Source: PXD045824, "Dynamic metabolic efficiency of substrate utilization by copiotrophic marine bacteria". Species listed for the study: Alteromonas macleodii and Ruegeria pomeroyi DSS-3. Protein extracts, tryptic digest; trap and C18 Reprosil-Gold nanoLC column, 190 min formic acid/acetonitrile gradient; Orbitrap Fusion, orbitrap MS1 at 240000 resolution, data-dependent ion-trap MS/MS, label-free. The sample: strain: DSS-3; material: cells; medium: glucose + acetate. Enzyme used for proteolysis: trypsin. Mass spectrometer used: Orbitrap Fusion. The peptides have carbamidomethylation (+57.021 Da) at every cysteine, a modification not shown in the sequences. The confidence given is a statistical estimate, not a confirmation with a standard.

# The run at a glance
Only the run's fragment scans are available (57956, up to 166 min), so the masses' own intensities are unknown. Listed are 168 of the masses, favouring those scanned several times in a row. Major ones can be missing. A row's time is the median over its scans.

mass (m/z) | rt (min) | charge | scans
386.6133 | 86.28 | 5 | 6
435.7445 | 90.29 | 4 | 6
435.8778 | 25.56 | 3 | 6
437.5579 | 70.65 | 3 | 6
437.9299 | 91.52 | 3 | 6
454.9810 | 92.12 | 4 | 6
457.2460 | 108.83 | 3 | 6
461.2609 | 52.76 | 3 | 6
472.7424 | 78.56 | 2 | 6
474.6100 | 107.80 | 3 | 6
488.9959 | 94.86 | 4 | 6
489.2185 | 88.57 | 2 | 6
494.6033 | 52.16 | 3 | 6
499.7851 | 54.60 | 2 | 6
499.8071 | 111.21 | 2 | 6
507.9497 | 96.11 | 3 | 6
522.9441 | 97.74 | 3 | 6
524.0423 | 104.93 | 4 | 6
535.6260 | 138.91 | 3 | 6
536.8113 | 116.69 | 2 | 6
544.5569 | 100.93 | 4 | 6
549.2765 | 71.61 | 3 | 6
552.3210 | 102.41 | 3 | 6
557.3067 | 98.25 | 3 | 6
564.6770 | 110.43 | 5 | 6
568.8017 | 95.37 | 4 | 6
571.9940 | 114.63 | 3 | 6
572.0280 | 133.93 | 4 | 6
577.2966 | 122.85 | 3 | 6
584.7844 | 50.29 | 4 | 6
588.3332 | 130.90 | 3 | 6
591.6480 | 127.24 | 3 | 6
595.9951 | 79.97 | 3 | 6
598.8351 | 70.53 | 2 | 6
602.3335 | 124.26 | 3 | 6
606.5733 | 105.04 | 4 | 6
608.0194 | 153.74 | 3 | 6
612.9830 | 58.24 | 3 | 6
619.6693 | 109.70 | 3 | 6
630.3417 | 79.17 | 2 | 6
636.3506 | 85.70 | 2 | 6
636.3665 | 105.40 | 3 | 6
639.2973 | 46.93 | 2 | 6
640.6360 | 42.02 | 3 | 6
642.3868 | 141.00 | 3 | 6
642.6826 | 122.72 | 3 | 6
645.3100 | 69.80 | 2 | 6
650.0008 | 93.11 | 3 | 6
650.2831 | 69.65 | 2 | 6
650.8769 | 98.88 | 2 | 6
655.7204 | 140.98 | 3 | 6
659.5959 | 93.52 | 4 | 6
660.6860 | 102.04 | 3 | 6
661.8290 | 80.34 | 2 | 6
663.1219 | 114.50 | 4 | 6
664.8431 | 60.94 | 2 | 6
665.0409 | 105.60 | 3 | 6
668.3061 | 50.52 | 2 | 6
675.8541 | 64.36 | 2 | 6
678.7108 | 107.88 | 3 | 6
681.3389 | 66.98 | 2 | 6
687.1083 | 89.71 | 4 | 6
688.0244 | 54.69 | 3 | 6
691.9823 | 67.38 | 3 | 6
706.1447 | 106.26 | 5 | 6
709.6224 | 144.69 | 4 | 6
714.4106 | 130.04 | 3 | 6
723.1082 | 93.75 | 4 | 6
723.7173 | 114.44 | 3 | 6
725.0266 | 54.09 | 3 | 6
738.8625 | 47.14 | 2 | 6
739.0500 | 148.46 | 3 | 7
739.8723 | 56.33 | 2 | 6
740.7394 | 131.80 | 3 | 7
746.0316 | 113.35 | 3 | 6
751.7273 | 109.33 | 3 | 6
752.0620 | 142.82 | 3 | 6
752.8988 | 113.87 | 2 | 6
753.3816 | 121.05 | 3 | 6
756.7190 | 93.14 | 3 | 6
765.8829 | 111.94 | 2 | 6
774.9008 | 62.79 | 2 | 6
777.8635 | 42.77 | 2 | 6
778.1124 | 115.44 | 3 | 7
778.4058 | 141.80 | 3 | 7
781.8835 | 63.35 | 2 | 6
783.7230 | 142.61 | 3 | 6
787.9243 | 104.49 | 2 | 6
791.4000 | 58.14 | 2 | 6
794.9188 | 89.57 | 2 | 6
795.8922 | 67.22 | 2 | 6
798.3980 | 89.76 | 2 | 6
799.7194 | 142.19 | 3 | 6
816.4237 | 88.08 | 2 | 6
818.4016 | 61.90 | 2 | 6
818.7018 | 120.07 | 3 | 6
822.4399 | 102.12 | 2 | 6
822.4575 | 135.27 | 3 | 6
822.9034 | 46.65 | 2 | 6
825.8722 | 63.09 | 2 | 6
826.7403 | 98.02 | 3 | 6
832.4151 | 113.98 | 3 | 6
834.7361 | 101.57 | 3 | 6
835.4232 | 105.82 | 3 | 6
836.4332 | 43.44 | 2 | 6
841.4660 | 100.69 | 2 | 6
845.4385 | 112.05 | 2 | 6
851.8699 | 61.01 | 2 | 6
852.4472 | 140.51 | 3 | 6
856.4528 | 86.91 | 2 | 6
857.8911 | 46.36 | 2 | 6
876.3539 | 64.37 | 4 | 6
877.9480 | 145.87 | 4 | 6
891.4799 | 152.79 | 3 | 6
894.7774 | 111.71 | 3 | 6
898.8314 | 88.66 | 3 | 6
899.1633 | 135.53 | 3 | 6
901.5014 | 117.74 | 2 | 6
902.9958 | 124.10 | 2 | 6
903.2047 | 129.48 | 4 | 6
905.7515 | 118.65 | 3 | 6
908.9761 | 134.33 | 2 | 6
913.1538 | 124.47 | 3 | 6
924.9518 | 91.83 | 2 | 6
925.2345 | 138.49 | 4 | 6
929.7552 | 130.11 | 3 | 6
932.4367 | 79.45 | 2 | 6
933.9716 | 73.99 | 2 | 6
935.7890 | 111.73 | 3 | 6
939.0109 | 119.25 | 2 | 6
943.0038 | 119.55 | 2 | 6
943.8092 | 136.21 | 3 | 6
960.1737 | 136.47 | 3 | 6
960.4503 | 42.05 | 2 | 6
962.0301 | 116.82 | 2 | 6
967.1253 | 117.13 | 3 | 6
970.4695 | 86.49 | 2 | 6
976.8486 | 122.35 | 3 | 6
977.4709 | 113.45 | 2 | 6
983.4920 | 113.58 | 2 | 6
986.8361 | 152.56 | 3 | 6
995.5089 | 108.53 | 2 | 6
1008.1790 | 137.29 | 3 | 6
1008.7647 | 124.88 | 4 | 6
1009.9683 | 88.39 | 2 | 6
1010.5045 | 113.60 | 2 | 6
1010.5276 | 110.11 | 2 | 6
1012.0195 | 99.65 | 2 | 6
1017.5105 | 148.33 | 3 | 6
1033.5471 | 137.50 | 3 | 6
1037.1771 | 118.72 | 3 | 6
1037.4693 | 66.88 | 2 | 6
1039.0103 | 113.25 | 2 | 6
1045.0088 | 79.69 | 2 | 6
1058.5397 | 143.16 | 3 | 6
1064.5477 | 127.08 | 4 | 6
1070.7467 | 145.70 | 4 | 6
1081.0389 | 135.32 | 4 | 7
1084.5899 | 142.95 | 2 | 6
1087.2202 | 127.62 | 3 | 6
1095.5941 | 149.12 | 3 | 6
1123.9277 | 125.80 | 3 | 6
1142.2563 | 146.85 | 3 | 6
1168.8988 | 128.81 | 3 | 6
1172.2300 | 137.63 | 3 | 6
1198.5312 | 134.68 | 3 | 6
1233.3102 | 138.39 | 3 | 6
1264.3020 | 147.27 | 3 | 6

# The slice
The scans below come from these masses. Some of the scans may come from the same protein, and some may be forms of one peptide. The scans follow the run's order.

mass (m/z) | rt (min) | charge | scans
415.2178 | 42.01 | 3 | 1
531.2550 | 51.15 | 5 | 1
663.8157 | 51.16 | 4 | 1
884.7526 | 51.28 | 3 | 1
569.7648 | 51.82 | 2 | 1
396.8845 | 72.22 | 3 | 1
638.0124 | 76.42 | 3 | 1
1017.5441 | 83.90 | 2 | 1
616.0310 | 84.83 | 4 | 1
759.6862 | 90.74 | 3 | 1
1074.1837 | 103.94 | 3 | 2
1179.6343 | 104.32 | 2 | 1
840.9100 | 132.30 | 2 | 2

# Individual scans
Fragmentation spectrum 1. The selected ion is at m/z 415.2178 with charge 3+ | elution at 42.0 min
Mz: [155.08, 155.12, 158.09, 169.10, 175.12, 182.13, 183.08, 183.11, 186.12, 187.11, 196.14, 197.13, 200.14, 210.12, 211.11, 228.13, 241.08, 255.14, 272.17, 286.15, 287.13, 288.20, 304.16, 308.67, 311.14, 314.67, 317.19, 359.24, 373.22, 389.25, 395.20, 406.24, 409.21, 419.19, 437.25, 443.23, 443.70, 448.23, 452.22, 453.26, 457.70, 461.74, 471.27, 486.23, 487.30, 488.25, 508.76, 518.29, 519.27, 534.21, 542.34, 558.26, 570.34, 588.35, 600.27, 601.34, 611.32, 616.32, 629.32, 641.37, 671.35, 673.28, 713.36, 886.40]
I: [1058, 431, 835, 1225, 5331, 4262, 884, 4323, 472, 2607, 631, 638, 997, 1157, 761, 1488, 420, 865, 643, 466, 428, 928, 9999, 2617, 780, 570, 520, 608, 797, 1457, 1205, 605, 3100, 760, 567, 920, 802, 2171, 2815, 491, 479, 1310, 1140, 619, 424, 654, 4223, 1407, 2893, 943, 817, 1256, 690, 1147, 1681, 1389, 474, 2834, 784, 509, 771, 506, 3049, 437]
Top candidate: QVLNVRDDER, almost certain
From: DNA topoisomerase 4 subunit A (parC, Q5LVH5)
Labelled peaks:
  304.16 y2
  175.12 y1
  508.76 y8^2+
  409.21 parent-18^3+
  452.22 y7^2+
  228.13 b2
  461.74 b8-18^2+
  395.20 y6^2+
  210.12 b2-18
  200.14 a2
  534.21 y4
  158.09 y1-17
  443.70 y7-17^2+
  211.11 b2-17
  419.19 y3
  486.23 int. VRDD
  437.25 b4-18
  286.15 y2-18
  886.40 y7-17
  287.13 y2-17

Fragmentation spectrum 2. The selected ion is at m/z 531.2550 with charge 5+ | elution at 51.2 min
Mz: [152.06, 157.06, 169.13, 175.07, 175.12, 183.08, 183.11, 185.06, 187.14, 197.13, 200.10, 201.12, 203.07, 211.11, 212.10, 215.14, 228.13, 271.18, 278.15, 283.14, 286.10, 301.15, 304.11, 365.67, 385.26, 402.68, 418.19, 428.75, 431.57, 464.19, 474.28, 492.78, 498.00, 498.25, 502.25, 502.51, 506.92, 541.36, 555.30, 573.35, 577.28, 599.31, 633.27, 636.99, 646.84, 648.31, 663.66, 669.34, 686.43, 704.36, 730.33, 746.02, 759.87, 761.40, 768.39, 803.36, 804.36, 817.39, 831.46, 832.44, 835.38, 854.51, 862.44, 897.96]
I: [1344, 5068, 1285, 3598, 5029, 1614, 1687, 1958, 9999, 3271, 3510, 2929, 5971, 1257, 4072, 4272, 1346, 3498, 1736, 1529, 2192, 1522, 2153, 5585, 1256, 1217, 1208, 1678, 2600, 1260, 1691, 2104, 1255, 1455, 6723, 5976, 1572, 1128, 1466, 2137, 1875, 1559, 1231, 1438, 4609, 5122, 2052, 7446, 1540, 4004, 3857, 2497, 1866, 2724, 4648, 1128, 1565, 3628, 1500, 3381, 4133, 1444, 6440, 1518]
Top candidate: SDTIDDPNMKQDGGGHQVSEPLRR, almost certain
From: DNA topoisomerase 4 subunit A (parC, Q5LVH5)
Labelled peaks:
  669.34 y18^3+
  203.07 b2
  175.12 y1
  768.39 y14^2+
  646.84 y12^2+
  704.36 y13^2+
  175.07 a2
  271.18 y4^2+
  832.44 y15^2+
  431.57 y12^3+
  746.02 y20^3+
  286.10 b3-18
  304.11 b3
  492.78 y8^2+
  185.06 b2-18
  759.87 y14-17^2+
  428.75 y7^2+
  897.96 y16^2+
  555.30 y15^3+
  636.99 y17^3+
  541.36 y4

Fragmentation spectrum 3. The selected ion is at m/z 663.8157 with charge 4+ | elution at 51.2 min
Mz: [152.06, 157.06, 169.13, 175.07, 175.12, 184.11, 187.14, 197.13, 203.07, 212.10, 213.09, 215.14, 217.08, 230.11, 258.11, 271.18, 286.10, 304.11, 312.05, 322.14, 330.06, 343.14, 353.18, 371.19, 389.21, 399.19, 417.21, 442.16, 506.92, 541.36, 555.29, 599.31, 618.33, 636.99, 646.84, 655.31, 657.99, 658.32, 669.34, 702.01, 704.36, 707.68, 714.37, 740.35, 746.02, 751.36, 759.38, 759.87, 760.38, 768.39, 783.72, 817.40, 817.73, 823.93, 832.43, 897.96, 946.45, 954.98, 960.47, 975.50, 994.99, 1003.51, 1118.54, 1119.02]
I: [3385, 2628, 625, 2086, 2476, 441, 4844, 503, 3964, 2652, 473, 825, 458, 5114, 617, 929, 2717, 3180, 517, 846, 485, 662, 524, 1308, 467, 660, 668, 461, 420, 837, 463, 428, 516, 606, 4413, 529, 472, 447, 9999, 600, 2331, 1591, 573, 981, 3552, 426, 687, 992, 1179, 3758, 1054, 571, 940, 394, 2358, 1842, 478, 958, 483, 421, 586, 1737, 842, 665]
The same neutral mass as scan 2, in a different charge state and at about the same time. Recurring here: that scan's y13^2+, y14^2+, y15^2+, y15^3+, y16^2+, y17^3+, y18^3+ and y20^3+.
Top candidate: SDTIDDPNMKQDGGGHQVSEPLRR, almost certain
From: DNA topoisomerase 4 subunit A (parC, Q5LVH5)
Labelled peaks:
  669.34 y18^3+
  187.14 int. TI-28
  646.84 y12^2+
  203.07 b2
  768.39 y14^2+
  746.02 y20^3+
  304.11 b3
  286.10 b3-18
  212.10 int. PN
  175.12 y1
  832.43 y15^2+
  704.36 y13^2+
  175.07 a2
  897.96 y16^2+
  1003.51 y18^2+
  707.68 y19^3+
  760.38 y14-17^2+ isotope
  783.72 y21^3+
  759.87 y14-17^2+
  954.98 y17^2+
  817.73 y22^3+ isotope
  271.18 y4^2+
  541.36 y4
  215.14 int. TI
  759.38 y14-18^2+
  343.14 int. PNM
  399.19 b4-18
  636.99 y17^3+
  994.99 y18-17^2+
  817.40 y22^3+
  618.33 y11^2+
  197.13 int. TI-18
  213.09 int. DP
  555.29 y15^3+
  442.16 int. DDPN
  217.08 int. DT
  184.11 int. PN-28
  823.93 y15-17^2+

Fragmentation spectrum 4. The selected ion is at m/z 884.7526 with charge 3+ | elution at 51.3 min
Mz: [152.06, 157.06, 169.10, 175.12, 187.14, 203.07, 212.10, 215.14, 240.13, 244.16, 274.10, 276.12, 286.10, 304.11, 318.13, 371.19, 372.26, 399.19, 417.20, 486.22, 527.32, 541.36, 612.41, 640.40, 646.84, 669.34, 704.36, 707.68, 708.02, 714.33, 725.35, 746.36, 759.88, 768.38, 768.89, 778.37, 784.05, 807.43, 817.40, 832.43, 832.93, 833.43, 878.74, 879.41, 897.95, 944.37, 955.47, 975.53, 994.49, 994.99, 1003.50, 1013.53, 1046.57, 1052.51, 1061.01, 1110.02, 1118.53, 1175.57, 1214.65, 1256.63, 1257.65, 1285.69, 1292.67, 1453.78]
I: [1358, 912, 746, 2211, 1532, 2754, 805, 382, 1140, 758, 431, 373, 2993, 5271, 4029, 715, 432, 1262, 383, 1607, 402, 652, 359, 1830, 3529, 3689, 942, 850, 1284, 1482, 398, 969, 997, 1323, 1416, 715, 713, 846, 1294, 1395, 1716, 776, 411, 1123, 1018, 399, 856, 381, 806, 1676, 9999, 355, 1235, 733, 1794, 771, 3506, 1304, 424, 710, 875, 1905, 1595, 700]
Same neutral mass as scan 3, in a different charge state and at about the same time. Shared peaks include scan 3's y4, y12^2+, y13^2+, y14^2+, y15^2+, y16^2+, y18^2+ and y22^3+.
Top candidate: SDTIDDPNMKQDGGGHQVSEPLRR, almost certain
From: DNA topoisomerase 4 subunit A (parC, Q5LVH5)
Labelled peaks:
  1003.50 y18^2+
  304.11 b3
  646.84 y12^2+
  1118.53 y20^2+
  286.10 b3-18
  203.07 b2
  175.12 y1
  1061.01 y19^2+
  832.93 y15^2+ isotope
  994.99 y18-17^2+
  1292.67 y12
  187.14 int. TI-28
  714.33 int. PNMKQD
  832.43 y15^2+
  768.38 y14^2+
  817.40 y22^3+
  399.19 b4-18
  897.95 y16^2+
  759.88 y14-17^2+
  704.36 y13^2+
  994.49 y18-18^2+
  212.10 int. PN
  1110.02 y20-17^2+
  541.36 y4
  878.74 parent-18^3+
  417.20 b4
  215.14 int. TI
  276.12 a3

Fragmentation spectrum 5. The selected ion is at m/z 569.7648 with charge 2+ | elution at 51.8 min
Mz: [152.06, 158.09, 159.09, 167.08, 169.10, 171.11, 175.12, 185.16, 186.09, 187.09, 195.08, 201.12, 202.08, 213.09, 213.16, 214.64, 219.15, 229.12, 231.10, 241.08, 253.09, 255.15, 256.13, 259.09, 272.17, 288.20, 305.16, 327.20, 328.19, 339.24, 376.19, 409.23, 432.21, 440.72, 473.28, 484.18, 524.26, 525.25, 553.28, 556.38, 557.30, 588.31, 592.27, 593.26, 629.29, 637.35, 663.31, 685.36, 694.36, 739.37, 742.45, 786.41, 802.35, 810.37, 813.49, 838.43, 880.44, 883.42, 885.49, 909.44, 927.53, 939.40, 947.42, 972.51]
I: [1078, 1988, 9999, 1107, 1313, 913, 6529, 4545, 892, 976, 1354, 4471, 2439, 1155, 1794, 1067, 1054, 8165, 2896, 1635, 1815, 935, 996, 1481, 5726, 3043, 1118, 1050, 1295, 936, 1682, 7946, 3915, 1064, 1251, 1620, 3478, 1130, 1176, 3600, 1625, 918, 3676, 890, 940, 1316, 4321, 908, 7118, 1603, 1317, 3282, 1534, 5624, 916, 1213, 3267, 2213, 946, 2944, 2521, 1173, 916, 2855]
Top candidate: EEWGIDHPR, almost certain
From: DNA topoisomerase 4 subunit A (parC, Q5LVH5)
Labelled peaks:
  159.09 immonium W
  409.23 y3
  694.36 y6
  175.12 y1
  272.17 y2
  432.21 y7-17^2+
  524.26 y4
  880.44 y7
  231.10 a2
  158.09 y1-17
  241.08 b2-18
  484.18 b4-18
  259.09 b2
  637.35 y5
  440.72 y7^2+
  255.15 y2-17

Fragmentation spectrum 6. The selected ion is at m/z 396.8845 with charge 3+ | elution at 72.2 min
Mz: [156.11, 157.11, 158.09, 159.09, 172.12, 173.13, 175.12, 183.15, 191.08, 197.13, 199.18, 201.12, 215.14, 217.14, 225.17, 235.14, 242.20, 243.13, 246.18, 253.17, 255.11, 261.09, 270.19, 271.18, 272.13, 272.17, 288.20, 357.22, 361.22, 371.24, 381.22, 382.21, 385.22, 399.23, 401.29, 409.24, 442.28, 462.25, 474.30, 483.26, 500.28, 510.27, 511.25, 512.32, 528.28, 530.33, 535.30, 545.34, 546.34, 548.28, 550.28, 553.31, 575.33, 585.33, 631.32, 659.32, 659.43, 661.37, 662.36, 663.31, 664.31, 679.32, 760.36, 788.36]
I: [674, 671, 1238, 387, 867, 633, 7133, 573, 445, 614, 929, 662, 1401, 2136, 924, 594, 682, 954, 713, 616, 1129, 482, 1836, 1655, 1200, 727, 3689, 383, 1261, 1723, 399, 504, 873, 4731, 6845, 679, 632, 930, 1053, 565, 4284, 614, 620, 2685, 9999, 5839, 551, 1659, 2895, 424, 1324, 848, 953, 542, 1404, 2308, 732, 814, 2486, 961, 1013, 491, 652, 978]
Top candidate: RLEEMELIR, almost certain
From: DNA topoisomerase 4 subunit A (parC, Q5LVH5)
Labelled peaks:
  528.28 b4
  175.12 y1
  401.29 y3
  530.33 y4
  399.23 b3
  500.28 a4
  288.20 y2
  512.32 y4-18
  659.32 b5
  270.19 b2
  371.24 a3
  271.18 y2-17
  631.32 a5
  215.14 int. LE-28
  158.09 y1-17
  788.36 b6
  243.13 int. LE
  661.37 y5
  242.20 a2
  157.11 y1-18
  760.36 a6
  511.25 b4-17
  253.17 b2-17
  510.27 b4-18
  382.21 b3-17
  261.09 int. EM
  381.22 b3-18
Likely co-fragmented peptide: DRLYDIYVK, 3+, precursor 395.55. Ions: y2 246.18, b2 272.13, b3 385.22, y3 409.24, b4 548.28, b5 663.31

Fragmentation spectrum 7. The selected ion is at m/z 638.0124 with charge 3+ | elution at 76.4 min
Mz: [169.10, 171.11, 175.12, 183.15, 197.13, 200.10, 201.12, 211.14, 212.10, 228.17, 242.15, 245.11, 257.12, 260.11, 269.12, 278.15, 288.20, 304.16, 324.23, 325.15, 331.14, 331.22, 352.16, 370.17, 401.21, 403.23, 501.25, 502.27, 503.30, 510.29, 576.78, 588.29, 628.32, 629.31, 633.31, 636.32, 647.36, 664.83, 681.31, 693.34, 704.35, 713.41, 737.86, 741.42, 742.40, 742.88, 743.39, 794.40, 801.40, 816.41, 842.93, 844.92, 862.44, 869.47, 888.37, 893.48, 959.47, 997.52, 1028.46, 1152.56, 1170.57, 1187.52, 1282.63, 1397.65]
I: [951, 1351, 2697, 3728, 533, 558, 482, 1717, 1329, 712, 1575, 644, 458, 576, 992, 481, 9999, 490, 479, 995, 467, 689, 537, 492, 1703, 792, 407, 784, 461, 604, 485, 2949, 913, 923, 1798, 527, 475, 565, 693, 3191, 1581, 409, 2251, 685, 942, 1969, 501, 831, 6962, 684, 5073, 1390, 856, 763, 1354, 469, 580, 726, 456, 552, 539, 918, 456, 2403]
Top candidate: KVPILADVRDESADDIR, highly likely
From: DNA topoisomerase 4 subunit A (parC, Q5LVH5)
Labelled peaks:
  288.20 y2
  842.93 y15^2+
  588.29 y10^2+
  175.12 y1
  737.86 y13^2+
  211.14 b2-17
  794.40 y14^2+
  403.23 y3
  228.17 b2
  681.31 y12^2+
  510.29 int. PILAD
  324.23 int. PIL
Likely co-fragmented peptide: VAAMQAGIPNGTPAMNVNR, 3+, precursor 637.99. Ions: b2 171.11, b3 242.15, b5 501.25, y4 502.27, y5 633.31, y6 704.35, y7 801.40, y9 959.47, y11 1170.57

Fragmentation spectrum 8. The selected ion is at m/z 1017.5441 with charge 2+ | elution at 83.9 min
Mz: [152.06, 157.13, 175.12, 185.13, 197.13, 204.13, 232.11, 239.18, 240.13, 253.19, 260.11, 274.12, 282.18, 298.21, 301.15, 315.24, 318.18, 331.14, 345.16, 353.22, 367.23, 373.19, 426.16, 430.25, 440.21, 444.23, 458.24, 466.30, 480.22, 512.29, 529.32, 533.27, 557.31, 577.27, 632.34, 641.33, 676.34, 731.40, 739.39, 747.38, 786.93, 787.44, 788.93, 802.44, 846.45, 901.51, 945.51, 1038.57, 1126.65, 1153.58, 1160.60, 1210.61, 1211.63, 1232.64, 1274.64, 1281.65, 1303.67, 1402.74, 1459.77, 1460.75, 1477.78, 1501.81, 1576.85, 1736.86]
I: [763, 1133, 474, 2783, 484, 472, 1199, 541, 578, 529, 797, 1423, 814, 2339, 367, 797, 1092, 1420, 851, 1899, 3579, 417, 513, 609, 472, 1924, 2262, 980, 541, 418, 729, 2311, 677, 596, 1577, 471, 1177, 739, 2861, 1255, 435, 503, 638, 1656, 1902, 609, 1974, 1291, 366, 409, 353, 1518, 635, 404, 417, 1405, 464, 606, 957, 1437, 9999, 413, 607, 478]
Top candidate: ALICVPVAGDHVAVVSQNGK, almost certain
From: DNA topoisomerase 4 subunit A (parC, Q5LVH5)
Labelled peaks:
  1477.78 y15
  367.23 int. VPVA
  739.39 y15^2+
  185.13 b2
  298.21 b3
  533.27 y5
  458.24 b4
  802.44 y8
  632.34 y6
  1210.61 y12
  1460.75 y15-17
  274.12 int. IC
  1281.65 y13
  1038.57 y10
  232.11 int. CV-28
  157.13 a2
  318.18 y3
  1459.77 y15-18
  260.11 int. CV
  731.40 y7
  529.32 a5
  557.31 b5
  788.93 y16^2+
  430.25 a4
  901.51 y9
  1576.85 y16
  1402.74 b14
  577.27 int. PVAGDH
  197.13 int. VP
  1736.86 y17
  204.13 y2
  440.21 int. PVAGD
  641.33 y13^2+
  1303.67 b13
  373.19 int. ICV
  1501.81 b15
  1232.64 b12
  301.15 y3-17

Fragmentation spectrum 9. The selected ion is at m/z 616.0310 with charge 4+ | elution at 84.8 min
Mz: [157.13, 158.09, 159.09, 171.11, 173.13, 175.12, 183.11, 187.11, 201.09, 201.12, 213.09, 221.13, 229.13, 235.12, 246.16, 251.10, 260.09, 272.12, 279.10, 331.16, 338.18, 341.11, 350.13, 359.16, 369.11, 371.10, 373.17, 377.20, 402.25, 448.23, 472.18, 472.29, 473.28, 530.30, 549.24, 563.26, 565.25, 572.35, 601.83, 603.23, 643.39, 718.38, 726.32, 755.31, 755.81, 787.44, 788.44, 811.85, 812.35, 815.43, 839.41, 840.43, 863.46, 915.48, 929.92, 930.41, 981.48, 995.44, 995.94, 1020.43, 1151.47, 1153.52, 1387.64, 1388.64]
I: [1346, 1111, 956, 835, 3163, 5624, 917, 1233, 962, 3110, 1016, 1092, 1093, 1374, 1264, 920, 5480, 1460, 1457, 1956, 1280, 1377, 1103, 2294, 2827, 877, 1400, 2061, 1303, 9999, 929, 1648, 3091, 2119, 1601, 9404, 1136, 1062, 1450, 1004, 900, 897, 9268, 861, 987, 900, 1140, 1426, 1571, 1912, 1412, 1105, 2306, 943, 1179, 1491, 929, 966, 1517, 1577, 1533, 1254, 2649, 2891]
Top candidate: ISGDVMGNYHPHGDAAIYDAMAR, almost certain
From: DNA topoisomerase 4 subunit A (parC, Q5LVH5)
Labelled peaks:
  448.23 y4
  563.26 y5
  726.32 y6
  175.12 y1
  260.09 int. SGD
  173.13 a2
  201.12 b2
  1388.64 y13 isotope
  1387.64 y13
  359.16 int. SGDV
  377.20 y3
  549.24 int. PHGDAA
  812.35 b16^2+ isotope
  995.94 y18^2+ isotope
  272.12 int. GDV
  279.10 int. YD
  811.85 b16^2+
  839.41 y7
  373.17 b4
  235.12 int. HP
  246.16 y2
  929.92 y17^2+
  158.09 y1-17
  350.13 int. YDA
  229.13 y2-17
  995.44 y18^2+
  981.48 y9
  251.10 int. YD-28
  183.11 b2-18
Likely co-fragmented peptide: KVAEGTVTEIGDLGLNAR, 3+, precursor 615.00. Ions: y4 473.28, y5 530.30, y6 643.39, y8 815.43, b9 915.48

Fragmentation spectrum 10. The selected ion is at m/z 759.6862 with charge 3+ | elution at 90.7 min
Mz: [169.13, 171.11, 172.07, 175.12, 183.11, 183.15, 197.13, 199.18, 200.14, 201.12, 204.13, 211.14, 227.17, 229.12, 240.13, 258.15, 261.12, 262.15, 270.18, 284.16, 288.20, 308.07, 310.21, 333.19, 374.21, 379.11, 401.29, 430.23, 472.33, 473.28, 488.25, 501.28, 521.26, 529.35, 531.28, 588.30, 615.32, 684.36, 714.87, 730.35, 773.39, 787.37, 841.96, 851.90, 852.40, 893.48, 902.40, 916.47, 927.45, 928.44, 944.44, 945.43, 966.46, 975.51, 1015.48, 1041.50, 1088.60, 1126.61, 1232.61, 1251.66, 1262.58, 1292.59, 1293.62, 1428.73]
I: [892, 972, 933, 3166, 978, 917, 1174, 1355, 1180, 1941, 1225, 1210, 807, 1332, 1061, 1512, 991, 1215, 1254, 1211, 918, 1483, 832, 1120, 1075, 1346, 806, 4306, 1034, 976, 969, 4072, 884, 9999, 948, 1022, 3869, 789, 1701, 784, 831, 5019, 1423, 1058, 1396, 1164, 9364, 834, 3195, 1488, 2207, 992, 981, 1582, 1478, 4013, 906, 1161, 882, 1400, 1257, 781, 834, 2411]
Top candidate: YPLVDGQGNFGNIDGDNPAASR, almost certain
From: DNA topoisomerase 4 subunit A (parC, Q5LVH5)
Labelled peaks:
  902.40 y9
  787.37 y8
  501.28 y5
  615.32 y6
  175.12 y1
  944.44 b9
  1015.48 y10
  1262.58 b12
  262.15 y2
  333.19 y3
  374.21 b3
  240.13 int. PAA
  588.30 b5
  261.12 b2
  473.28 b4
  310.21 int. PLV
  773.39 b7
  730.35 y7

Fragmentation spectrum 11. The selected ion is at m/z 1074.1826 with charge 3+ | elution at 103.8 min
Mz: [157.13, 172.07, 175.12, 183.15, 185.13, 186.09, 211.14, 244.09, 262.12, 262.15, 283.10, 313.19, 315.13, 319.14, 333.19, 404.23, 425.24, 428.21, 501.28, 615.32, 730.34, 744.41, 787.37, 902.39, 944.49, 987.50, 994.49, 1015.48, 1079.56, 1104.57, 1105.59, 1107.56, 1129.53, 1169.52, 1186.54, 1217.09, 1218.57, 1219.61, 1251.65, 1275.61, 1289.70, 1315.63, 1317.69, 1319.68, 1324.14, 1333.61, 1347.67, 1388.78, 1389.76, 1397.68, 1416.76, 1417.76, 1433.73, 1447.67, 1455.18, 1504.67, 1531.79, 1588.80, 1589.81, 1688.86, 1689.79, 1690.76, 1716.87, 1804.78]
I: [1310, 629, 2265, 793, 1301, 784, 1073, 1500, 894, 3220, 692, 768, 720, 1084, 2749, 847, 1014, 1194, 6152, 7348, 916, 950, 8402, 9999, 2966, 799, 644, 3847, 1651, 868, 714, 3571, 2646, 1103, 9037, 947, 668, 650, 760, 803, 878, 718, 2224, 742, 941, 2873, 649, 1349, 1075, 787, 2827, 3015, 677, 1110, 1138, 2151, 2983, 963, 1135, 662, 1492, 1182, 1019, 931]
Relative to scan 10, this peptide measures about 943.49 Da heavier. Recurring here: that scan's y2, y3, y5, y6, y7, y8, y9 and y10. Moved by the same mass: scan 10's b3 to 1317.69 (b11 here), b4 to 1416.76 (b12 here), b5 to 1531.79 (b13 here), b7 to 1716.87 (b15 here).
Top candidate: LAQDFNVRYPLVDGQGNFGNIDGDNPAASR, almost certain
From: DNA topoisomerase 4 subunit A (parC, Q5LVH5)
Labelled peaks:
  902.39 y9
  1186.54 y12
  787.37 y8
  615.32 y6
  501.28 y5
  1015.48 y10
  1107.56 b9
  262.15 y2
  1417.76 b12 isotope
  1531.79 b13
  944.49 b8
  1333.61 y13
  1416.76 b12
  333.19 y3
  1129.53 y11
  175.12 y1
  1317.69 b11
  1504.67 y15
  1079.56 a9
  244.09 int. QD
  1388.78 a12
  157.13 a2
  185.13 b2
  428.21 b4
  1589.81 b14 isotope
  1447.67 y14
  1169.52 y12-17
  319.14 int. GNF
  211.14 int. PL
  1716.87 b15
  425.24 int. PLVD
  1588.80 b14
  1217.09 y23^2+
  1804.78 y18
  730.34 y7
  262.12 int. FN
  1289.70 a11
  404.23 y4
  183.15 int. PL-28
  186.09 int. GQ
  313.19 b3
  315.13 int. AQD
  172.07 int. GN

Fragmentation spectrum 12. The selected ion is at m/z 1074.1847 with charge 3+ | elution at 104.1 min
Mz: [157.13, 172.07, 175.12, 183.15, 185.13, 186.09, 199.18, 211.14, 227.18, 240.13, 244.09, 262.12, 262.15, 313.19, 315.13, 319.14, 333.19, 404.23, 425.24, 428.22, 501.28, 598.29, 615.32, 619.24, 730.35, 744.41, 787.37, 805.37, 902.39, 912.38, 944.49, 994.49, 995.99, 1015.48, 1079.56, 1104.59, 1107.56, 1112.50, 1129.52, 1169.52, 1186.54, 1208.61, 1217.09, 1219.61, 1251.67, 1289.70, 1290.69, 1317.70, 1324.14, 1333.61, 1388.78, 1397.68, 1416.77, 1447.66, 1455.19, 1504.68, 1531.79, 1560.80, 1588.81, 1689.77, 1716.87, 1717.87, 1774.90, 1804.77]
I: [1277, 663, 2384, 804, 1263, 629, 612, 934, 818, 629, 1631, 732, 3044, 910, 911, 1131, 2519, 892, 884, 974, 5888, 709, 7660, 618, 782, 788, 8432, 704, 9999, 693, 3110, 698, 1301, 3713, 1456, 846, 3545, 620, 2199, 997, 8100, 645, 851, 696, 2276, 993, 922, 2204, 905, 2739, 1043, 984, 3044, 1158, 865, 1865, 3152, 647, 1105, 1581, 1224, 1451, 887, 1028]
The same precursor as scan 11 and at about the same time. Recurring here: scan 11's y10, y11, y12, y13, y14, y15, y18 and y23^2+.
Top candidate: LAQDFNVRYPLVDGQGNFGNIDGDNPAASR, almost certain
From: DNA topoisomerase 4 subunit A (parC, Q5LVH5)
Labelled peaks:
  902.39 y9
  787.37 y8
  1186.54 y12
  615.32 y6
  501.28 y5
  1015.48 y10
  1107.56 b9
  1531.79 b13
  944.49 b8
  262.15 y2
  1416.77 b12
  1333.61 y13
  333.19 y3
  175.12 y1
  1317.70 b11
  1129.52 y11
  1504.68 y15
  244.09 int. QD
  1689.77 y17
  1079.56 a9
  1717.87 b15 isotope
  157.13 a2
  185.13 b2
  1716.87 b15
  1447.66 y14
  319.14 int. GNF
  1588.81 b14
  1804.77 y18
  1169.52 y12-17
  1289.70 a11
  428.22 b4
  211.14 int. PL
  315.13 int. AQD
  313.19 b3
  404.23 y4
  425.24 int. PLVD
  1217.09 y23^2+
  183.15 int. PL-28
  730.35 y7
  262.12 int. FN
  598.29 y6-17
  172.07 int. GN
  186.09 int. GQ
  240.13 int. PAA
  1112.50 y11-17

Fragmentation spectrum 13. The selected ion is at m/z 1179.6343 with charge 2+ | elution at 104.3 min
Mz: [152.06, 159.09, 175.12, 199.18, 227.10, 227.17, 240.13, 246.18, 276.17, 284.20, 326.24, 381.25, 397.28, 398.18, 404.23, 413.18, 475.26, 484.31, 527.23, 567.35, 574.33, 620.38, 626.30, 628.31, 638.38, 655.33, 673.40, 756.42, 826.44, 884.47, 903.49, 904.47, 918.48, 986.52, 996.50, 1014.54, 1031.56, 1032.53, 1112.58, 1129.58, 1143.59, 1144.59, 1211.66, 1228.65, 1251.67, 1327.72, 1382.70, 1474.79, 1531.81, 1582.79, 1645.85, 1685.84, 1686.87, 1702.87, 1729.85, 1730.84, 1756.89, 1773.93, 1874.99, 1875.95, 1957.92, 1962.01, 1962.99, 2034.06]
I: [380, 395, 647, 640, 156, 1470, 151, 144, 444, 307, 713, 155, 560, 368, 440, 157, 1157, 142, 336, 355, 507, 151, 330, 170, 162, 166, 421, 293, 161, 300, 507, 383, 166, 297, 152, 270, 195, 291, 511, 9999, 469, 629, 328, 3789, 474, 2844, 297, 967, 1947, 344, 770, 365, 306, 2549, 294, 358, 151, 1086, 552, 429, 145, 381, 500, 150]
Top candidate: LLVASTAGNGFVVPETEVVAQTR, almost certain
From: DNA topoisomerase 4 subunit A (parC, Q5LVH5)
Labelled peaks:
  1129.58 y10
  1228.65 y11
  1327.72 y12
  1702.87 y16
  1531.81 y14
  227.17 b2
  475.26 y4
  1773.93 y17
  1474.79 y13
  1645.85 y15
  326.24 b3
  175.12 y1
  199.18 a2
  397.28 b4
  574.33 y5
  903.49 y8
  276.17 y2
  404.23 y3
  673.40 y6
  1962.01 y19
  567.35 b6-18
  284.20 int. LVA
  1032.53 y9
  1014.54 b11-17
  1031.56 b11
  655.33 int. PETEVV
  638.38 b7-18
  227.10 int. PE
  1756.89 y17-17
  484.31 b5

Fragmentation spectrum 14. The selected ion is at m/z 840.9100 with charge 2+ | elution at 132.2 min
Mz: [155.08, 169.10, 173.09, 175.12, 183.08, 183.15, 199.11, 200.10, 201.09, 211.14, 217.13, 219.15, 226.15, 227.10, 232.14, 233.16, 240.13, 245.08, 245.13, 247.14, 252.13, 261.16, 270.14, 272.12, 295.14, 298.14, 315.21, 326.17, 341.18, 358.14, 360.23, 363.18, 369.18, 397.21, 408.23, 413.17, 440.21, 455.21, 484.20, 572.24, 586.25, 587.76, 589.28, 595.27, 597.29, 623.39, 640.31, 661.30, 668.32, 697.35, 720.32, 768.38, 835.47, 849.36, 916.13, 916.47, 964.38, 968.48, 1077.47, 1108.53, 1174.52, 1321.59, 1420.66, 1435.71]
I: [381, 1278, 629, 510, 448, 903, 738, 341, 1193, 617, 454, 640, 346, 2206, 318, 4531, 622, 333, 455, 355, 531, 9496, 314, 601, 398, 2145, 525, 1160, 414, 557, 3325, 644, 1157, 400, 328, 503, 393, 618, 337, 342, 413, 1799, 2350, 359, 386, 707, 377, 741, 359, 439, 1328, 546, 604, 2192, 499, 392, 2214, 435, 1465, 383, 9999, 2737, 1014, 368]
Top candidate: FLVFPLDEMPEMGR, almost certain
From: DNA topoisomerase 4 subunit A (parC, Q5LVH5)
Labelled peaks:
  1174.52 y10
  261.16 b2
  233.16 a2
  360.23 b3
  1321.59 y11
  589.28 y5
  964.38 y8
  227.10 int. PE
  849.36 y7
  587.76 y10^2+
  1077.47 y9
  720.32 y6
  326.17 int. PLD
  1420.66 y12
  183.15 int. PL-28
  661.30 y11^2+
  199.11 int. PE-28
  219.15 int. VF-28
  455.21 int. PLDE
  211.14 int. PL
  358.14 int. EMP
  175.12 y1
  245.13 int. FP
  217.13 int. FP-28
  586.25 int. PLDEM
  247.14 int. VF
  572.24 y5-17
  245.08 int. DE
  232.14 y2

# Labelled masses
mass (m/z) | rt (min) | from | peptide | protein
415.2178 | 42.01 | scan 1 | QVLNVRDDER | parC
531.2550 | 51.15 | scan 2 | SDTIDDPNMKQDGGGHQVSEPLRR | parC
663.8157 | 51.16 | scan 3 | SDTIDDPNMKQDGGGHQVSEPLRR | parC
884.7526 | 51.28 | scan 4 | SDTIDDPNMKQDGGGHQVSEPLRR | parC
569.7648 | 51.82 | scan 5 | EEWGIDHPR | parC
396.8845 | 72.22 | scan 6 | RLEEMELIR | parC
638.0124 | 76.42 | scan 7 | KVPILADVRDESADDIR | parC
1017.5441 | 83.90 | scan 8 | ALICVPVAGDHVAVVSQNGK | parC
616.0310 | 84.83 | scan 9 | ISGDVMGNYHPHGDAAIYDAMAR | parC
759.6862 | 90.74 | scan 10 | YPLVDGQGNFGNIDGDNPAASR | parC
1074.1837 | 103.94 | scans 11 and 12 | LAQDFNVRYPLVDGQGNFGNIDGDNPAASR | parC
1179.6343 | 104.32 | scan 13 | LLVASTAGNGFVVPETEVVAQTR | parC
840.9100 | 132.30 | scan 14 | FLVFPLDEMPEMGR | parC

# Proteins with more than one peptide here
- Scans 1, 2, 3, 4, 5, 6, 7, 8, 9, 10, 11, 12, 13 and 14: 11 peptides of DNA topoisomerase 4 subunit A (parC, Q5LVH5). These scans cover residues 2-25, 79-131, 295-311, 421-429, 464-472, 636-658 and 662-705 of its 782 residues.